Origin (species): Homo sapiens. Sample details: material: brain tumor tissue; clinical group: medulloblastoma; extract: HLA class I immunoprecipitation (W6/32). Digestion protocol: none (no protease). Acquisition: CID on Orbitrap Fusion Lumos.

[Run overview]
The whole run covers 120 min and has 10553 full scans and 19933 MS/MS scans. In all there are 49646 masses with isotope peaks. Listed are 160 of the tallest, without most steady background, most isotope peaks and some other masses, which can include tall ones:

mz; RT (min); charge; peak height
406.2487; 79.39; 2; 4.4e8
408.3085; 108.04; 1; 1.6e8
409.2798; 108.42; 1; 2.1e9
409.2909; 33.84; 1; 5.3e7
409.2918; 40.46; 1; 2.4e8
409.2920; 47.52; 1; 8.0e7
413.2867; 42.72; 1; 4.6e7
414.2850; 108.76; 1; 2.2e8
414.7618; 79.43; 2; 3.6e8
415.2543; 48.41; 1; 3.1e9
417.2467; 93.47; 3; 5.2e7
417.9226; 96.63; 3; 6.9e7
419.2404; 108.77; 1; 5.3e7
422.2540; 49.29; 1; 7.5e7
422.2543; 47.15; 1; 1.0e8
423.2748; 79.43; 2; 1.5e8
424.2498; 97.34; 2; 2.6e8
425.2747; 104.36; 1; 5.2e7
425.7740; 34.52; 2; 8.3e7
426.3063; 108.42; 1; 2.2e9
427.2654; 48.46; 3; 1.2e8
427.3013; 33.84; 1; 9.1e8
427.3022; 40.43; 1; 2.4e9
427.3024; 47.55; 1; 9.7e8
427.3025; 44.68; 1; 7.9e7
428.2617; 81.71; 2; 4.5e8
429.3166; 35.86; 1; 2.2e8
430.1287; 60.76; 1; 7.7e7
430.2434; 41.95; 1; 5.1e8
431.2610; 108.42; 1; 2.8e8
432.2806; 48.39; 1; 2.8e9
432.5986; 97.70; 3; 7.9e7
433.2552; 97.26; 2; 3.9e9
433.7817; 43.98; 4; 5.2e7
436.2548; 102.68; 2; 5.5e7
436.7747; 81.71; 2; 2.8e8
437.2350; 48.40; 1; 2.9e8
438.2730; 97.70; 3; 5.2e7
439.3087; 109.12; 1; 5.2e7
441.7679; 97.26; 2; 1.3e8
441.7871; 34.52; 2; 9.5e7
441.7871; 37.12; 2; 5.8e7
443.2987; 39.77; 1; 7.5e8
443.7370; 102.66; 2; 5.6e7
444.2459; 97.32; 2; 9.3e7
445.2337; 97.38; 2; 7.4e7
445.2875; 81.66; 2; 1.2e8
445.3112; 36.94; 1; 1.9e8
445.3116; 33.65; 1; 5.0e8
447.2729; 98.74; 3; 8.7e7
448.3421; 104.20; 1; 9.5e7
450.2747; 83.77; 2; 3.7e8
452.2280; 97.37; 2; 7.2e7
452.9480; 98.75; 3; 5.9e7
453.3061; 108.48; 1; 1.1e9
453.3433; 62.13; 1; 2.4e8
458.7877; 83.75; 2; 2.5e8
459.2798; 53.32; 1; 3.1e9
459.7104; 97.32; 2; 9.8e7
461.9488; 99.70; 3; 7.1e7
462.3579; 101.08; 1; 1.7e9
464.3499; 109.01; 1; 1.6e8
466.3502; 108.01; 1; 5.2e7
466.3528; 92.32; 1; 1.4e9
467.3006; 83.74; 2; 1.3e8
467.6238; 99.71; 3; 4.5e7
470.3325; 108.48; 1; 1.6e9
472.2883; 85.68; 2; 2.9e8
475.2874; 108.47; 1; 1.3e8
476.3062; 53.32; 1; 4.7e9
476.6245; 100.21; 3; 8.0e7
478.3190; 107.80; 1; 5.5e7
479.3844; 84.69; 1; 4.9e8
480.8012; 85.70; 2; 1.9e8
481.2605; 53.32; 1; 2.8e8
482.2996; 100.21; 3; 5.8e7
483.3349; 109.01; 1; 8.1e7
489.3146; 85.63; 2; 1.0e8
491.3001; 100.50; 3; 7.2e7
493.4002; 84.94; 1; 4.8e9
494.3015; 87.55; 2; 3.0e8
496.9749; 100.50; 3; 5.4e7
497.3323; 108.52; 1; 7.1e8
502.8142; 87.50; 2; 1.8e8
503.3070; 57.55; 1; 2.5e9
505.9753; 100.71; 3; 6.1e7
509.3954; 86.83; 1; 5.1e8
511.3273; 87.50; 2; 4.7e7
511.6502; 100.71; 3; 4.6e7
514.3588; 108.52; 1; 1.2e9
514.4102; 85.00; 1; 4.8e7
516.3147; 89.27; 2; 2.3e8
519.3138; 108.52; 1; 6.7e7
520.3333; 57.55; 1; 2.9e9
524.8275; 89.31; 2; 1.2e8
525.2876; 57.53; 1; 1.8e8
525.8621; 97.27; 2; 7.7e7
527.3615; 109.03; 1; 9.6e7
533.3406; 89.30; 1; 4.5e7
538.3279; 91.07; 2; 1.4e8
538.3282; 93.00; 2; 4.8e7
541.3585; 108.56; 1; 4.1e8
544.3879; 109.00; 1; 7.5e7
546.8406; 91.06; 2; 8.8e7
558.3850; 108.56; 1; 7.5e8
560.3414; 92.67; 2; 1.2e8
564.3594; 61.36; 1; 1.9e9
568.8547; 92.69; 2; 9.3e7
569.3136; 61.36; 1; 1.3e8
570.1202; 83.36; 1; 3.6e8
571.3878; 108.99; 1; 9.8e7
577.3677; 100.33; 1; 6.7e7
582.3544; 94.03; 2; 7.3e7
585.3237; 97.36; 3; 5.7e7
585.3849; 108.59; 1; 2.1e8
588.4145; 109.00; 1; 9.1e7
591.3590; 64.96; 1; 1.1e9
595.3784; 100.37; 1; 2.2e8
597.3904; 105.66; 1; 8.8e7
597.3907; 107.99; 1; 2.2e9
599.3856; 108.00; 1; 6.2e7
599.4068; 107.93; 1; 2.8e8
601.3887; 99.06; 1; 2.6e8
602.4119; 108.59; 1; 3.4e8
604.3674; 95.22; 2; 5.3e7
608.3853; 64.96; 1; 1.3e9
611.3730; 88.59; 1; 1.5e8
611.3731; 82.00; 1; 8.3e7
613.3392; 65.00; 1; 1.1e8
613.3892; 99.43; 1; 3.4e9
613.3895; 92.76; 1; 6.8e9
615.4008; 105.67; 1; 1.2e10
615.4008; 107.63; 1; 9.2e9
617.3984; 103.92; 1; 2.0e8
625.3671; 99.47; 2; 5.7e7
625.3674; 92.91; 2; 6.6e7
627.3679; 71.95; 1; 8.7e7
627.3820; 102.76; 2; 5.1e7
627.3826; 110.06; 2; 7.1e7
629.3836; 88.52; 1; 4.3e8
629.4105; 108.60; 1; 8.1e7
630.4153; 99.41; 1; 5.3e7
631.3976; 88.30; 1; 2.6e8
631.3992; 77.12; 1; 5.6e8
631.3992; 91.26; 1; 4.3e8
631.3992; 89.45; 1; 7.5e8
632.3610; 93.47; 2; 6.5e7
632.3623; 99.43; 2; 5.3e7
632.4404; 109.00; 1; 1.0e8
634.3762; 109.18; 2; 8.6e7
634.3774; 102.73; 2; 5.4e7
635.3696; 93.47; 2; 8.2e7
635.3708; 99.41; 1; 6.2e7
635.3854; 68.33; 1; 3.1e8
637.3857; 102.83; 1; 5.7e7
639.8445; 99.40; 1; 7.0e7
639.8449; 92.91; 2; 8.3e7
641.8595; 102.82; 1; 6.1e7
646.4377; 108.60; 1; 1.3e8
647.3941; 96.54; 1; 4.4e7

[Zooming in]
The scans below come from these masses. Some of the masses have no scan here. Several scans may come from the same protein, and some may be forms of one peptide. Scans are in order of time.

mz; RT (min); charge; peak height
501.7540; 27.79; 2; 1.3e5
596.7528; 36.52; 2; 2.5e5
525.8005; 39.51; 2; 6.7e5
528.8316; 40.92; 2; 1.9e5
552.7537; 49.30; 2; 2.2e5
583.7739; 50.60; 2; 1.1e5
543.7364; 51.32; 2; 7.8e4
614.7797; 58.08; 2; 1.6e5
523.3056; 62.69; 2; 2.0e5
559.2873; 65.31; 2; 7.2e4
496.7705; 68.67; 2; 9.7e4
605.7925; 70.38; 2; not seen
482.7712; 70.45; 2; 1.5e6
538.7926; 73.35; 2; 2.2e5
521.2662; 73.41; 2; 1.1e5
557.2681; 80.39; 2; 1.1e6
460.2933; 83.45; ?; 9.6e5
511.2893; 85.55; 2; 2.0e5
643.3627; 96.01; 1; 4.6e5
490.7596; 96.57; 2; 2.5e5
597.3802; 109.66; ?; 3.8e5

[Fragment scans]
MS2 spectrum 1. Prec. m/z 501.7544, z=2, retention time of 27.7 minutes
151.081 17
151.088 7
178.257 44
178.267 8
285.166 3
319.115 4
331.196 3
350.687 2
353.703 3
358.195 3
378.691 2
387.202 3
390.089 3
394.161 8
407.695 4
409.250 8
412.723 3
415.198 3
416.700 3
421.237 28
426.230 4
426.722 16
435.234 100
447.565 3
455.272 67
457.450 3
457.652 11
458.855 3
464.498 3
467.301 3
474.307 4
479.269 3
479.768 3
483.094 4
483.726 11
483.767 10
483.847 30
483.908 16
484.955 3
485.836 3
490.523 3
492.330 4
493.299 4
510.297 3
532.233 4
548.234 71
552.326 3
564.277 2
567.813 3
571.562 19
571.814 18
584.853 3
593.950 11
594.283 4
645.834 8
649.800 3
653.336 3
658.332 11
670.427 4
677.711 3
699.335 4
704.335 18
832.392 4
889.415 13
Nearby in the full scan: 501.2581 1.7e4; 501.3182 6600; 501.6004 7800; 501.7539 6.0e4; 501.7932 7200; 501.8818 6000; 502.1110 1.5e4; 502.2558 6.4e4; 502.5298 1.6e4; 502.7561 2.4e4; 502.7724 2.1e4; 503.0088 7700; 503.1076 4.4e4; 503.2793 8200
Proposed peptide: LGQRPGPYD, probability 0.99
Assignments: y3+ +PYD 394.161; y5+ +PG 548.234; y6+ +R 704.335; y7+ +Q 832.392; y7++ 416.700; y8+ +G 889.415; b4+ 455.272; b5+ +P 552.326; b7++ +GP 353.703; b8++ +Y 435.234; y7-H2O++ 407.695; b8-H2O++ 426.230; b8-NH3++ 426.722; internal QR 285.166; internal PGPY 415.198

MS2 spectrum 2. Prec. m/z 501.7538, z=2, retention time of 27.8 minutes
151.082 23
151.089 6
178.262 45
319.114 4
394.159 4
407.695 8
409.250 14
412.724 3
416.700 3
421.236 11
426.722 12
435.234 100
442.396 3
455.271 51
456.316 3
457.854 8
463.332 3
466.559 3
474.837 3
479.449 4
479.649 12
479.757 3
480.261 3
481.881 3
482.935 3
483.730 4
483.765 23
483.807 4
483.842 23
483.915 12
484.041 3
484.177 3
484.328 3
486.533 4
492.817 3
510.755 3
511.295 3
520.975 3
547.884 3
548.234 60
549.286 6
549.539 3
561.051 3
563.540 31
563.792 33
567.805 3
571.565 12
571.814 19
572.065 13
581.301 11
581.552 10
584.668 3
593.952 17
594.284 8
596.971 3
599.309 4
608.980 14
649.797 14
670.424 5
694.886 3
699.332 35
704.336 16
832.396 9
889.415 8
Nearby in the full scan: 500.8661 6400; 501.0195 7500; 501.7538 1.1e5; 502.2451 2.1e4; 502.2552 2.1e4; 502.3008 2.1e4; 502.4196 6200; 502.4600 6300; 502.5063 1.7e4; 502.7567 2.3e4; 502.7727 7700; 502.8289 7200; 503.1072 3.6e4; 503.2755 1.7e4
Same precursor as scan 1 and at about the same time. Shared peaks include that scan's b4+, b8++, y3+, y5+, y6+, y7+, y7++ and y8+.
Proposed peptide: LGQRPGPYD, probability 0.99
Assignments: y3+ +PYD 394.159; y5+ +PG 548.234; y6+ +R 704.336; y7+ +Q 832.396; y7++ 416.700; y8+ +G 889.415; b4+ 455.271; b8++ 435.234; y7-H2O++ 407.695; b8-NH3++ 426.722

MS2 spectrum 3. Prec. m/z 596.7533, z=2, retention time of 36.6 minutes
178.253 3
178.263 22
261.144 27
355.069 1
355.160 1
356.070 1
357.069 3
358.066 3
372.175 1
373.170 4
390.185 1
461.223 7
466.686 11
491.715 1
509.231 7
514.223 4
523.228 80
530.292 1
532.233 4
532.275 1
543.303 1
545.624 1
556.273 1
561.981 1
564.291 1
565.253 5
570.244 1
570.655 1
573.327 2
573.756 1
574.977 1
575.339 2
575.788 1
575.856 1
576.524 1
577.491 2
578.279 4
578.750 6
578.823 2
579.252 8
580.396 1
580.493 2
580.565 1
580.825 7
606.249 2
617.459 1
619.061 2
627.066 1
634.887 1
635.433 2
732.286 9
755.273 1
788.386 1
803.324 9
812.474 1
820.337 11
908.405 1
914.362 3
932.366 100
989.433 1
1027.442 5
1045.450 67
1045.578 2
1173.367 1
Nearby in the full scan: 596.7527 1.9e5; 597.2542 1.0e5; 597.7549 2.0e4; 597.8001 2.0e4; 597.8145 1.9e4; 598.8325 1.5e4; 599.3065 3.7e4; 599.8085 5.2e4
Proposed peptide: (ac)-SDKPDM(ox)AEIE, probability 0.99
Assignments: y2+ +IE 261.144; y3+ +E 390.185; y4+ +A 461.223; y7+ +PDM(ox) 820.337; y9++ +DK 532.233; b3+ +(ac)-SDK 373.170; b6+ +PDM(ox) 732.286; b7+ +A 803.324; b8+ +E 932.366; b8++ 466.686; b9+ +I 1045.450; b9++ 523.228; y3-H2O+ 372.175; b3-H2O+ 355.160; b8-H2O+ 914.362; b9-H2O+ 1027.442; b9-H2O++ 514.223

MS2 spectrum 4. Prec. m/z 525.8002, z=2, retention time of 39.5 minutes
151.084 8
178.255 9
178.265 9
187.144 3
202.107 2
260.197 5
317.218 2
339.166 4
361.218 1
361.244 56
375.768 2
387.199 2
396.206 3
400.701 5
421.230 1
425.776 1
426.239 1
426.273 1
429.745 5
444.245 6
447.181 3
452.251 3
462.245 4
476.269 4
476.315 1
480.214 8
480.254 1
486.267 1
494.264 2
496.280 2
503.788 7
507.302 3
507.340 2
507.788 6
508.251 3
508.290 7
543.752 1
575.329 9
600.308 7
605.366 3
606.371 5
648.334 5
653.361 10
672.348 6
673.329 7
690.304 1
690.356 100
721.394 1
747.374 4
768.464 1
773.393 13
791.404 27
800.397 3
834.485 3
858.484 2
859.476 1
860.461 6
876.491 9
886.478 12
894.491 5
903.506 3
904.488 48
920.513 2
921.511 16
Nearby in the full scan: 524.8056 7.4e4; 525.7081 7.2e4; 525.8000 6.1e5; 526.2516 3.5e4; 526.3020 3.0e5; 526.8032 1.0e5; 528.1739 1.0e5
Proposed peptide: RTGFLDTLK, probability 0.99
Assignments: y2+ +LK 260.197; y3+ +T 361.244; y4+ +D 476.269; y8+ 894.491; b4+ 462.245; b5+ +L 575.329; b6+ +D 690.356; b7+ +T 791.404; b7++ 396.206; b8+ +L 904.488; b6-H2O+ 672.348; b6-NH3+ 673.329; b7-H2O+ 773.393; b7-H2O++ 387.199; b8-H2O+ 886.478; a8+ 876.491

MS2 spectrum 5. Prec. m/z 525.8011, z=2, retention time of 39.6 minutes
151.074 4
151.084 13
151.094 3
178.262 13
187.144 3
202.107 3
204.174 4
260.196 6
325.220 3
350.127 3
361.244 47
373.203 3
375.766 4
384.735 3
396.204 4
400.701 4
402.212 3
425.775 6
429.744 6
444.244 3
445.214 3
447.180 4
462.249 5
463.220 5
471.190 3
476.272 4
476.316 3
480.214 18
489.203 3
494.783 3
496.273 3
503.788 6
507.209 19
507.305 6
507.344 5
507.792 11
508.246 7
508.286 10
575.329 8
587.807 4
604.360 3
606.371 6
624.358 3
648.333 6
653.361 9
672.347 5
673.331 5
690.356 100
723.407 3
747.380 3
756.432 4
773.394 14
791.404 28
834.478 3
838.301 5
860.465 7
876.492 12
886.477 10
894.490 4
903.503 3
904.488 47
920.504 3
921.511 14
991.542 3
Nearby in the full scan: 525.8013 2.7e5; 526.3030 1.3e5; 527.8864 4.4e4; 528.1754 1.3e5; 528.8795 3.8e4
Same precursor as scan 4 and at about the same time. Shared peaks include scan 4's b6+, b7+, b7++, b8+, y2+, y3+, y4+ and y8+.
Proposed peptide: RTGFLDTLK, probability 0.99
Assignments: y2+ +LK 260.196; y3+ +T 361.244; y4+ +D 476.272; y8+ 894.490; b4+ 462.249; b5+ +L 575.329; b6+ +D 690.356; b7+ +T 791.404; b7++ 396.204; b8+ +L 904.488; b6-H2O+ 672.347; b6-NH3+ 673.331; b7-H2O+ 773.394; b8-H2O+ 886.477; a8+ 876.492

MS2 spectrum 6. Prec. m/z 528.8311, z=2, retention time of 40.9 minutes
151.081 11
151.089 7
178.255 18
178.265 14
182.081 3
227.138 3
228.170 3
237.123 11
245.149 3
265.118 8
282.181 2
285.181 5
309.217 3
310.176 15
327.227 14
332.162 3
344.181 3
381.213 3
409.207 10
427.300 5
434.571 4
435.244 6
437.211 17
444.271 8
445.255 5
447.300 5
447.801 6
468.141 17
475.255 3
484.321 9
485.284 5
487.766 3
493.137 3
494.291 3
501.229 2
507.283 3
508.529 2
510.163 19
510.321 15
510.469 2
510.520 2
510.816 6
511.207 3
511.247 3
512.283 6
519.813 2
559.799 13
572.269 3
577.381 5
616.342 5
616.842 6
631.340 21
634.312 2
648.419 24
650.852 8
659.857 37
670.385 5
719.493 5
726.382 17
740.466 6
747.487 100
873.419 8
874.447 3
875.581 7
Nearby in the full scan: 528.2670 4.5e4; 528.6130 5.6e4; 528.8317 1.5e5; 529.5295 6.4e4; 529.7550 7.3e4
Proposed peptide: RPIPIAVKY, probability 0.98
Assignments: y1+ +Y 182.081; y2+ +K 310.176; b5+ 577.381; b6+ +A 648.419; b7+ +V 747.487; b8+ +K 875.581; a7+ 719.493; internal PIA 282.181

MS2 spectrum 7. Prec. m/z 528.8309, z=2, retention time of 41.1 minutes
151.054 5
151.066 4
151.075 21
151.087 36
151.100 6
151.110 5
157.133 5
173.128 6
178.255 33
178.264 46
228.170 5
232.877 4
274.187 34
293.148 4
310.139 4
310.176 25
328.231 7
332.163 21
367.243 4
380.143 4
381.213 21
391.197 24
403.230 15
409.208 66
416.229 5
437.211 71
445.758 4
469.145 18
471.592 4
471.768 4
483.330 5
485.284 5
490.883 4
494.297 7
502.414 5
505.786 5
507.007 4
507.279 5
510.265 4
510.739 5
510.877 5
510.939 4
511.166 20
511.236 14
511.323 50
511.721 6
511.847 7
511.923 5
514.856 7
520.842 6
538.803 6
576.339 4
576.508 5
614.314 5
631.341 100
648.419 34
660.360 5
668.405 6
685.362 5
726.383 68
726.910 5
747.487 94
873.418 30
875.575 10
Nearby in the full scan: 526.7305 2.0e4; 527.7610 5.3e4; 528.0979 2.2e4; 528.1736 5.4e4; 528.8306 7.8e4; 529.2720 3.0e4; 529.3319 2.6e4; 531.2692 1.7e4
The same precursor as scan 6 and at about the same time. Recurring here: scan 6's b6+, b7+, b8+ and y2+.
Proposed peptide: RPIPIAVKY, probability 0.95
Assignments: y2+ +KY 310.176; b3+ +RPI 367.243; b6+ +PIA 648.419; b7+ +V 747.487; b8+ +K 875.575; y2-NH3+ 293.148; y5-NH3+ 576.339

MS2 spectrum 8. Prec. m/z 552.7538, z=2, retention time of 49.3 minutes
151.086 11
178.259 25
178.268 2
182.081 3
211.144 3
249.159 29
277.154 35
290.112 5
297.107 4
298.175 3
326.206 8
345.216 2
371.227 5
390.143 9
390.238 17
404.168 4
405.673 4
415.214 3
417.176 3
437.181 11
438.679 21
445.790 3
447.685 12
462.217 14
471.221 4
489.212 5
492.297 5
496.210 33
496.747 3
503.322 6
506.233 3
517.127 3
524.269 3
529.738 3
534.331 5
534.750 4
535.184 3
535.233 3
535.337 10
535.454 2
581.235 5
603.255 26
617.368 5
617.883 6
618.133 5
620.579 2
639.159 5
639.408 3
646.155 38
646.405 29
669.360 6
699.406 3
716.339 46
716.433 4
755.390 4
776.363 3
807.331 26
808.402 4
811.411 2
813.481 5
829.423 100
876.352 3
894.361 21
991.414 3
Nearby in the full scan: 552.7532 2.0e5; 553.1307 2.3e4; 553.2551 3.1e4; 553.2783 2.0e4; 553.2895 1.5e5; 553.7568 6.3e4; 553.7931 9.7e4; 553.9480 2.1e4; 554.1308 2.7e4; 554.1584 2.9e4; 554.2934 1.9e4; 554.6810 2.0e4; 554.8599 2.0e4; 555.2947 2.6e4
Proposed peptide: LPSPEFHDY, probability 0.99
Assignments: y1+ +Y 182.081; y2+ +D 297.107; y4+ +FH 581.235; y6+ +PE 807.331; y6++ 404.168; y7+ +S 894.361; y7++ 447.685; y8+ +P 991.414; y8++ 496.210; b2+ +LP 211.144; b3+ +S 298.175; b5+ +PE 524.269; b7+ +FH 808.402; b8++ +D 462.217; y7-H2O+ 876.352; y7-H2O++ 438.679
Likely also present: IYIINVHSM(ox)/2 at m/z 553.29, with b2+ 277.154; y3+ 390.143; b3+ 390.238; y4+ 489.212; b4+ 503.322; y5+ 603.255; b5+ 617.368; y6+ 716.339; b6+ 716.433; y7+ 829.423

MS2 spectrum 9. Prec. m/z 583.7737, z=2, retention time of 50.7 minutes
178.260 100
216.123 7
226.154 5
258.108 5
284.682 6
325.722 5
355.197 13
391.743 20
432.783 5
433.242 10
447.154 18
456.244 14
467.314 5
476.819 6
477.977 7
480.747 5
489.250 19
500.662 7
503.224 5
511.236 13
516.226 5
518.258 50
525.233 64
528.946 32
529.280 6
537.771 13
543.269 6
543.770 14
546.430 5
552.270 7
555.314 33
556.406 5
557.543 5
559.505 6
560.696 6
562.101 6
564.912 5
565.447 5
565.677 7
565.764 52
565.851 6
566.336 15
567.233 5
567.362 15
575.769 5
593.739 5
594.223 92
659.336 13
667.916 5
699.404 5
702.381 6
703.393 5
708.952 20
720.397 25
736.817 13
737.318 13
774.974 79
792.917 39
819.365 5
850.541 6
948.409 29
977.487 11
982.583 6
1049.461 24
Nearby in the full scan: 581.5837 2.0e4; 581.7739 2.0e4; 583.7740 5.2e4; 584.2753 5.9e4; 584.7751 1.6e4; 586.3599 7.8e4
Proposed peptide: (ac)-M(ox)EQFPKETV, probability 0.99
Assignments: y6+ 720.397; y8+ +EQ 977.487; y8++ 489.250; b3+ +(ac)-M(ox)EQ 447.154; b4+ +F 594.223; b6+ +PK 819.365; b7+ +E 948.409; b8+ +T 1049.461; b8++ 525.233; y5-H2O+ 555.314; y6-H2O+ 702.381; b8-H2O++ 516.226; internal PKE 355.197; internal PKET 456.244

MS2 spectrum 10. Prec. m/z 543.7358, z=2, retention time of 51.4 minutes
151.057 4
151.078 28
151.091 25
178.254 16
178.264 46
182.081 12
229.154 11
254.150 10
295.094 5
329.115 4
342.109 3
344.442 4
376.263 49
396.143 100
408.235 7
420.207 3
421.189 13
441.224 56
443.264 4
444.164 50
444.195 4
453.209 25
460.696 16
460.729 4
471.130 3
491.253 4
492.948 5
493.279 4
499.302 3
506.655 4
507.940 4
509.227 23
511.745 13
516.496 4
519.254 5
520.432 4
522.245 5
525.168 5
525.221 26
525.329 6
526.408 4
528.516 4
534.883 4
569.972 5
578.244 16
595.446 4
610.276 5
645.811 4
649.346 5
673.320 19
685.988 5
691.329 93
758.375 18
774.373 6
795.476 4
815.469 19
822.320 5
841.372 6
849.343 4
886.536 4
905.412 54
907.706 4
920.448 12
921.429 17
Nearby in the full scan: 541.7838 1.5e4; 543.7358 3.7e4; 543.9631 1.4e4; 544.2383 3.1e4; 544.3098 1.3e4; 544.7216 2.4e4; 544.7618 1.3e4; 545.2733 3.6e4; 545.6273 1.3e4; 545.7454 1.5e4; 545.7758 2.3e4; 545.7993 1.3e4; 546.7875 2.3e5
Proposed peptide: VFDDTITEM(ox), probability 0.99
Assignments: y2+ +EM(ox) 295.094; y3+ +T 396.143; y4+ +I 509.227; y5+ +T 610.276; b5+ 578.244; b6+ +I 691.329; y7-H2O+ 822.320; b6-H2O+ 673.320; b7-H2O+ 774.373

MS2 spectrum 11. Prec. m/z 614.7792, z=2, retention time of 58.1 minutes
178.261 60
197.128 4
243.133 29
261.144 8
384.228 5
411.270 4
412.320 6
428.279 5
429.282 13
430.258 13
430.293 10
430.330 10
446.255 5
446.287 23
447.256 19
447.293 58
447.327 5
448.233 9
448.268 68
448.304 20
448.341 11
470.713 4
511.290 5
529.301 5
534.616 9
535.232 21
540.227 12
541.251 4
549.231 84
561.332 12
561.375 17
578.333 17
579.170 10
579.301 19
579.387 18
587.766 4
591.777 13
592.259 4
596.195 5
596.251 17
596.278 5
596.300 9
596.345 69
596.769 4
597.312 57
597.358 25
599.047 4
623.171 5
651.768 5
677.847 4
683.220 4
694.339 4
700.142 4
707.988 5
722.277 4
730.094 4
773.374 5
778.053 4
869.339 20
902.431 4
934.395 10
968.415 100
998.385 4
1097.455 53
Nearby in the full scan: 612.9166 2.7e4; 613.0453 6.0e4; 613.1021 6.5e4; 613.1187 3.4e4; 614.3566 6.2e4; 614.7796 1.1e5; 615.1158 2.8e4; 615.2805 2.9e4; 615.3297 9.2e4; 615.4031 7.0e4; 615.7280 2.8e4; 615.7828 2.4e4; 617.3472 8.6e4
Proposed peptide: YYEHEFVEL, probability 0.99
Assignments: y2+ +EL 261.144; y6+ 773.374; y7+ +E 902.431; b5+ 722.277; b6+ +F 869.339; b7+ +V 968.415; b8+ +E 1097.455; b8++ 549.231; y2-H2O+ 243.133; b8-H2O++ 540.227

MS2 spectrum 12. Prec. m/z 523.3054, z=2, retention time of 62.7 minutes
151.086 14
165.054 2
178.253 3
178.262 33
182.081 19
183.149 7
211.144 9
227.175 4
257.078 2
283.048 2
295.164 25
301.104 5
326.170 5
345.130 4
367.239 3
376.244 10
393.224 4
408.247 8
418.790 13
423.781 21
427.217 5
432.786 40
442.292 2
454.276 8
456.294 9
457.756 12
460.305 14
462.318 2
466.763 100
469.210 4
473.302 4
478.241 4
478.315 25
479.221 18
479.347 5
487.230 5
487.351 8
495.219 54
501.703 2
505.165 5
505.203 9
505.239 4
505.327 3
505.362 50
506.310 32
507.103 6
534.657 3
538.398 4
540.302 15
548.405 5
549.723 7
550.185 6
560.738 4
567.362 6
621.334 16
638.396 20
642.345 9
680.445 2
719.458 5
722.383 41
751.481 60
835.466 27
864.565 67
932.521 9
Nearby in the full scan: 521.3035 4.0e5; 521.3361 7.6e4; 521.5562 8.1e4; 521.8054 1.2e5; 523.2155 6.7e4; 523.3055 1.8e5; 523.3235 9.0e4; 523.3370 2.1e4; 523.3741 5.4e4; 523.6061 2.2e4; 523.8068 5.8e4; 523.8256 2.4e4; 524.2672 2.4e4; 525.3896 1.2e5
Proposed peptide: IPITDIRAF, probability 0.99
Assignments: y3+ +RAF 393.224; y4+ +I 506.310; y5+ +D 621.334; y6+ +T 722.383; y7+ +I 835.466; y8+ +P 932.521; y8++ 466.763; b2+ +IP 211.144; b5+ +ITD 540.302; y8-H2O++ 457.756; a2+ 183.149; internal PITD 427.217

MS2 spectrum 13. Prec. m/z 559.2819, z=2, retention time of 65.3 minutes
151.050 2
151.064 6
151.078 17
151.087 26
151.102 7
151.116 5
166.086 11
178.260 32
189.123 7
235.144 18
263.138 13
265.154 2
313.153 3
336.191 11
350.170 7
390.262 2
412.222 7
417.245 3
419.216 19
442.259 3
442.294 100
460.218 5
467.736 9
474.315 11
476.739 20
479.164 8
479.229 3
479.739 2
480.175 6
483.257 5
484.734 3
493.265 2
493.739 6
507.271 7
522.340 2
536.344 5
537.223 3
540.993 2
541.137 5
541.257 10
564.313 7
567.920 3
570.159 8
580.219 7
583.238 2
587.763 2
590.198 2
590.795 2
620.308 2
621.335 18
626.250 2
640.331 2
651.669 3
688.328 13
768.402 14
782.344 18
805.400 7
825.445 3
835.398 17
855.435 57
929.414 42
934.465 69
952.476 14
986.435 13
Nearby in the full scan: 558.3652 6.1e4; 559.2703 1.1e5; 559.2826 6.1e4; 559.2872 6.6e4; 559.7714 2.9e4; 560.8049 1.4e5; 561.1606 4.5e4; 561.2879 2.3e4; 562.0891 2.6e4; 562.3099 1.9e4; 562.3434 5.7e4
Proposed peptide: EYGKVEFVF, probability 0.90
Assignments: y1+ +F 166.086; y2+ +V 265.154; y3+ +F 412.222; y4+ +E 541.257; y5+ +V 640.331; y7+ +GK 825.445; b8+ 952.476; b8++ 476.739; b4-H2O+ 460.218; b6-H2O+ 688.328; b7-H2O+ 835.398; b8-H2O+ 934.465; b8-H2O++ 467.736
Likely also present: KYNDNFFGL/2 at m/z 559.27, with y2+ 189.123; y3+ 336.191; y4+ 483.257; b6+ 782.344; b7+ 929.414; b8+ 986.435

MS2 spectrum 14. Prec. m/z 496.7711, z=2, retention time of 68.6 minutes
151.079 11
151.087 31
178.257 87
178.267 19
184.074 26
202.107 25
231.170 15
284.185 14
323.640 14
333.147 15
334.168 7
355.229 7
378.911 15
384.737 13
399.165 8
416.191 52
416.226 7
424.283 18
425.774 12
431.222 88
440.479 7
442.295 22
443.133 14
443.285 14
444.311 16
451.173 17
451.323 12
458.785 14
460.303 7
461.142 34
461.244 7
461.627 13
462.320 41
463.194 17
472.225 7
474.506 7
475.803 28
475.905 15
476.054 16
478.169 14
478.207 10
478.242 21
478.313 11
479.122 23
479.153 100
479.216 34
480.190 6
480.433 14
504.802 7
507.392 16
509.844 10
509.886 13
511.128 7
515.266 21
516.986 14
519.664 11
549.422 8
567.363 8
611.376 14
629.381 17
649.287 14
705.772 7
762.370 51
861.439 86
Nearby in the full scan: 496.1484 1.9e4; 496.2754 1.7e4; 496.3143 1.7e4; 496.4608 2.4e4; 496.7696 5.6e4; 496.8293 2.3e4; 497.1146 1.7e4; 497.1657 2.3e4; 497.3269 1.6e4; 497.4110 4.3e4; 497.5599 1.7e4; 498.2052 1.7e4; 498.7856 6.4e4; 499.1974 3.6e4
Proposed peptide: unassigned

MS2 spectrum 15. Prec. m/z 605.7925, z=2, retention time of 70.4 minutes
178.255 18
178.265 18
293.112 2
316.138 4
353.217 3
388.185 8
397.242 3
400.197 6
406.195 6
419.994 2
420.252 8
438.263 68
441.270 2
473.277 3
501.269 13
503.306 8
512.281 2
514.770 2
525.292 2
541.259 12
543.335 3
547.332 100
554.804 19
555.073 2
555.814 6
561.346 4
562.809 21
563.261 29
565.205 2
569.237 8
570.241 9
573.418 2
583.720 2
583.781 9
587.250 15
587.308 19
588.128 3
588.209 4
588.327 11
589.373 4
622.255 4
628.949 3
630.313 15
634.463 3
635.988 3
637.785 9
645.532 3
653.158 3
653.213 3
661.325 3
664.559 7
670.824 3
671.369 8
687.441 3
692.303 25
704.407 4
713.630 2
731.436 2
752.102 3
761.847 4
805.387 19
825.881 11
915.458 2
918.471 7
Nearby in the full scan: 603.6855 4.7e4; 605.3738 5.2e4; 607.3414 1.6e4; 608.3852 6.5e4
Proposed peptide: EYIIEYPHF, probability 0.99
Assignments: y3+ +PHF 400.197; y4+ +Y 563.261; y5+ +E 692.303; y6+ +I 805.387; y7+ +I 918.471; b2+ +EY 293.112; b3+ +I 406.195; b3-H2O+ 388.185; b4-H2O+ 501.269; b5-H2O+ 630.313

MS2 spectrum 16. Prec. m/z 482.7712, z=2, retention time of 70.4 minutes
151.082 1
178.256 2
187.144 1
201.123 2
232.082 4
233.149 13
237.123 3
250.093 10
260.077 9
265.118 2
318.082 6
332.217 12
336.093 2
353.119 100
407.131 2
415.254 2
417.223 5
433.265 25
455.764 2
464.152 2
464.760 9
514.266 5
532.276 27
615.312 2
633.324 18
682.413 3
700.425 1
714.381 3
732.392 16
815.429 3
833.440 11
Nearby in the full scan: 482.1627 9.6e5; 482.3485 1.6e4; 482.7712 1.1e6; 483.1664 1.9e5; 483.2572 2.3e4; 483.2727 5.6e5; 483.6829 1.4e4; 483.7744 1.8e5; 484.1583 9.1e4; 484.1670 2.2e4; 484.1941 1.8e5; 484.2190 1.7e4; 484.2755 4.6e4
Proposed peptide: TYGPITVTI, probability 0.99
Assignments: y2+ +TI 233.149; y3+ +V 332.217; y4+ +T 433.265; y7+ +GPI 700.425; b2+ +TY 265.118; b5+ +GPI 532.276; b6+ +T 633.324; b7+ +V 732.392; b8+ +T 833.440; y4-H2O+ 415.254; y7-H2O+ 682.413; b5-H2O+ 514.266; b6-H2O+ 615.312; b7-H2O+ 714.381; b8-H2O+ 815.429; a2+ 237.123; internal TV 201.123

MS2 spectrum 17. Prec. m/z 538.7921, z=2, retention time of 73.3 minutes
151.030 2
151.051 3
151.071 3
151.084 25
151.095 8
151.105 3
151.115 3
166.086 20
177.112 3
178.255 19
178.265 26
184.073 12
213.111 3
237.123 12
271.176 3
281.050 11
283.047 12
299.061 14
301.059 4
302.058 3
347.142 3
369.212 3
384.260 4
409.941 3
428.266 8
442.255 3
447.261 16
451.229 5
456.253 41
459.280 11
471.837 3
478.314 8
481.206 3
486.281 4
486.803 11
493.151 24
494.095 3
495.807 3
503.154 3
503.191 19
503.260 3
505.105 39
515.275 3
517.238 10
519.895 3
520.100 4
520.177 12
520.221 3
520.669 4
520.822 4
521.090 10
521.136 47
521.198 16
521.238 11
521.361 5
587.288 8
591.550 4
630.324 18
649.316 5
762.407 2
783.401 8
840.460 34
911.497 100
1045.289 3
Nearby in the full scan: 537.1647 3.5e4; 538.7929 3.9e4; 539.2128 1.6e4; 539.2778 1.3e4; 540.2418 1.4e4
Proposed peptide: GTRIPLDSAF, probability 0.90
Assignments: y1+ +F 166.086; y2+ +A 237.123; y6+ 649.316; y7+ +I 762.407; b4+ 428.266; b8+ 840.460; b9+ +A 911.497; b9++ 456.253

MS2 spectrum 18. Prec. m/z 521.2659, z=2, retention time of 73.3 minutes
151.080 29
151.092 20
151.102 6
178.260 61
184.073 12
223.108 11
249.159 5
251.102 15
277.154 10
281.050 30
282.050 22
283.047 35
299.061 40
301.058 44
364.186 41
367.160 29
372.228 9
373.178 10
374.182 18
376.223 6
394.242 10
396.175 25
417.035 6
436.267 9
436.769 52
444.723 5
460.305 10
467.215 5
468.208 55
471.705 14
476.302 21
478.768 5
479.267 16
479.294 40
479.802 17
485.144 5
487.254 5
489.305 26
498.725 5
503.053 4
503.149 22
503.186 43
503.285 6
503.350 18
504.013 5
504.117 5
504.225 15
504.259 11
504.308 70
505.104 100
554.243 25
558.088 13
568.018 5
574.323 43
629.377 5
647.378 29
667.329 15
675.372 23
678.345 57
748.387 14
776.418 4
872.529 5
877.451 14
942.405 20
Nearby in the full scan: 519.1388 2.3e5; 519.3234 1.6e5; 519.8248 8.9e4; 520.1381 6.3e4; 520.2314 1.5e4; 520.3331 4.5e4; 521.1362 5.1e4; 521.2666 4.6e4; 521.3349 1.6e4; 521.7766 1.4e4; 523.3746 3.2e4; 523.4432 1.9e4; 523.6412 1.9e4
Proposed peptide: SYLPITSNF, probability 0.99
Assignments: y3+ +SNF 367.160; y4+ +T 468.208; y6+ +PI 678.345; b2+ +SY 251.102; b3+ +L 364.186; b5+ +PI 574.323; b6+ +T 675.372; a2+ 223.108
Likely also present: IYVISAETF/2 at m/z 521.78, with b2+ 277.154; b3+ 376.223; y3+ 396.175; y4+ 467.215; b4+ 489.305; y5+ 554.243; b6+ 647.378; y6+ 667.329; b7+ 776.418

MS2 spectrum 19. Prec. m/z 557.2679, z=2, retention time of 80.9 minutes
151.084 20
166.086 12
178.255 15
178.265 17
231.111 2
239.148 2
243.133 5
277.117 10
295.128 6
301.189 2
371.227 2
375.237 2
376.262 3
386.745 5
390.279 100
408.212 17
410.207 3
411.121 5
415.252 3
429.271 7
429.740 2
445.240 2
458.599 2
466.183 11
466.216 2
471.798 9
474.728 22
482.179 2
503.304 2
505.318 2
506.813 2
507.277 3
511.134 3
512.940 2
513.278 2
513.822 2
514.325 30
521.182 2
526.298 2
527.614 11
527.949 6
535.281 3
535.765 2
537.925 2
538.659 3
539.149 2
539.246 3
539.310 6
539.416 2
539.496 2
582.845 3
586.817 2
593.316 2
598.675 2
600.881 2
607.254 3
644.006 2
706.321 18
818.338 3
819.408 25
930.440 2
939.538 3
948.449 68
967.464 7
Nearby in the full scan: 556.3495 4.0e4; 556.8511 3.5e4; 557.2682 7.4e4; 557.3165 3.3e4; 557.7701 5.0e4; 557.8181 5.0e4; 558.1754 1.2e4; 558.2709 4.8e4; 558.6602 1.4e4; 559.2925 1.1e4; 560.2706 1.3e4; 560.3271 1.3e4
Proposed peptide: QPM(ox)SFVLEF, probability 0.98
Assignments: y1+ +F 166.086; y2+ +E 295.128; y3+ +L 408.212; y4+ +V 507.277; b5+ 607.254; b6+ +V 706.321; b7+ +L 819.408; b8+ +E 948.449; y2-H2O+ 277.117; y8-H2O+ 967.464; b8-H2O+ 930.440

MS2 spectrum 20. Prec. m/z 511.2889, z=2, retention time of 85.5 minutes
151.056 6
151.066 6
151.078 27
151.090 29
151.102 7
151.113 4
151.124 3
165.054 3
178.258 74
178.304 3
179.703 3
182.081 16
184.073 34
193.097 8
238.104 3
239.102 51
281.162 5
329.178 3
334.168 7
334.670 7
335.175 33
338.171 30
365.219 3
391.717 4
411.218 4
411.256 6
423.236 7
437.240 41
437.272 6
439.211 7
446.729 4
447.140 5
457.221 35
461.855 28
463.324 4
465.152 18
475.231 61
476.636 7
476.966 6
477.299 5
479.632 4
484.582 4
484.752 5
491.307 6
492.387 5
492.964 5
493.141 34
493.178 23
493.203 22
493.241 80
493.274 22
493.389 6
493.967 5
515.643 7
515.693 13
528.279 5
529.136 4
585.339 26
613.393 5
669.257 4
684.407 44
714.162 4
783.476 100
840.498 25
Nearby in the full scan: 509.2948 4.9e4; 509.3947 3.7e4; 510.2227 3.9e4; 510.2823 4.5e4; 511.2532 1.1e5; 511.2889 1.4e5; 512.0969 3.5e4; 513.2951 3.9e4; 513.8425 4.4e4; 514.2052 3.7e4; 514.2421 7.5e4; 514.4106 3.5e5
Proposed peptide: IPNLFVVGY, probability 0.99
Assignments: y1+ +Y 182.081; y2+ +G 239.102; y3+ +V 338.171; y4+ +V 437.240; b5+ 585.339; b6+ +V 684.407; b7+ +V 783.476; b8+ +G 840.498

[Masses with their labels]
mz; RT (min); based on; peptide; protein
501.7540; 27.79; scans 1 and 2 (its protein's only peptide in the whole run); LGQRPGPYD; HNRNPH3 (rests on one peptide)
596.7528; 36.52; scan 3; (ac)-SDKPDM(ox)AEIE; TMSB4X
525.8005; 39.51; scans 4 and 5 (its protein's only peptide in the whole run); RTGFLDTLK; CDKN2D (rests on one peptide)
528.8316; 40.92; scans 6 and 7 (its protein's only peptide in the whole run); RPIPIAVKY; PLXNB3 (rests on one peptide)
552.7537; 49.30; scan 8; LPSPEFHDY; FAXDC2
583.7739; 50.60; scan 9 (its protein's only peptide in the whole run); (ac)-M(ox)EQFPKETV; SPTA1 (rests on one peptide)
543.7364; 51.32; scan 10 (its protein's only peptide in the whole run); VFDDTITEM(ox); HERC1 (rests on one peptide)
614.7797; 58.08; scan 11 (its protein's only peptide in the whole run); YYEHEFVEL; ATP9B (rests on one peptide)
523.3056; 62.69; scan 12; IPITDIRAF; NRDC
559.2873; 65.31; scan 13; EYGKVEFVF; -
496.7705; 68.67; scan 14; not assigned; -
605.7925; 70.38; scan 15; EYIIEYPHF; NNT
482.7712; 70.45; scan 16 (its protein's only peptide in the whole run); TYGPITVTI; CTSW (rests on one peptide)
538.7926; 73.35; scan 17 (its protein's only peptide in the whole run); GTRIPLDSAF; PCDH18 (rests on one peptide)
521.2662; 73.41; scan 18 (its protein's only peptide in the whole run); SYLPITSNF; BEND2 (rests on one peptide)
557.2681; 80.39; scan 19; QPM(ox)SFVLEF; NAP1L1 (or a close relative)
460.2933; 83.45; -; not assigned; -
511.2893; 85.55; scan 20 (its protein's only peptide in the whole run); IPNLFVVGY; PRTFDC1 (rests on one peptide)
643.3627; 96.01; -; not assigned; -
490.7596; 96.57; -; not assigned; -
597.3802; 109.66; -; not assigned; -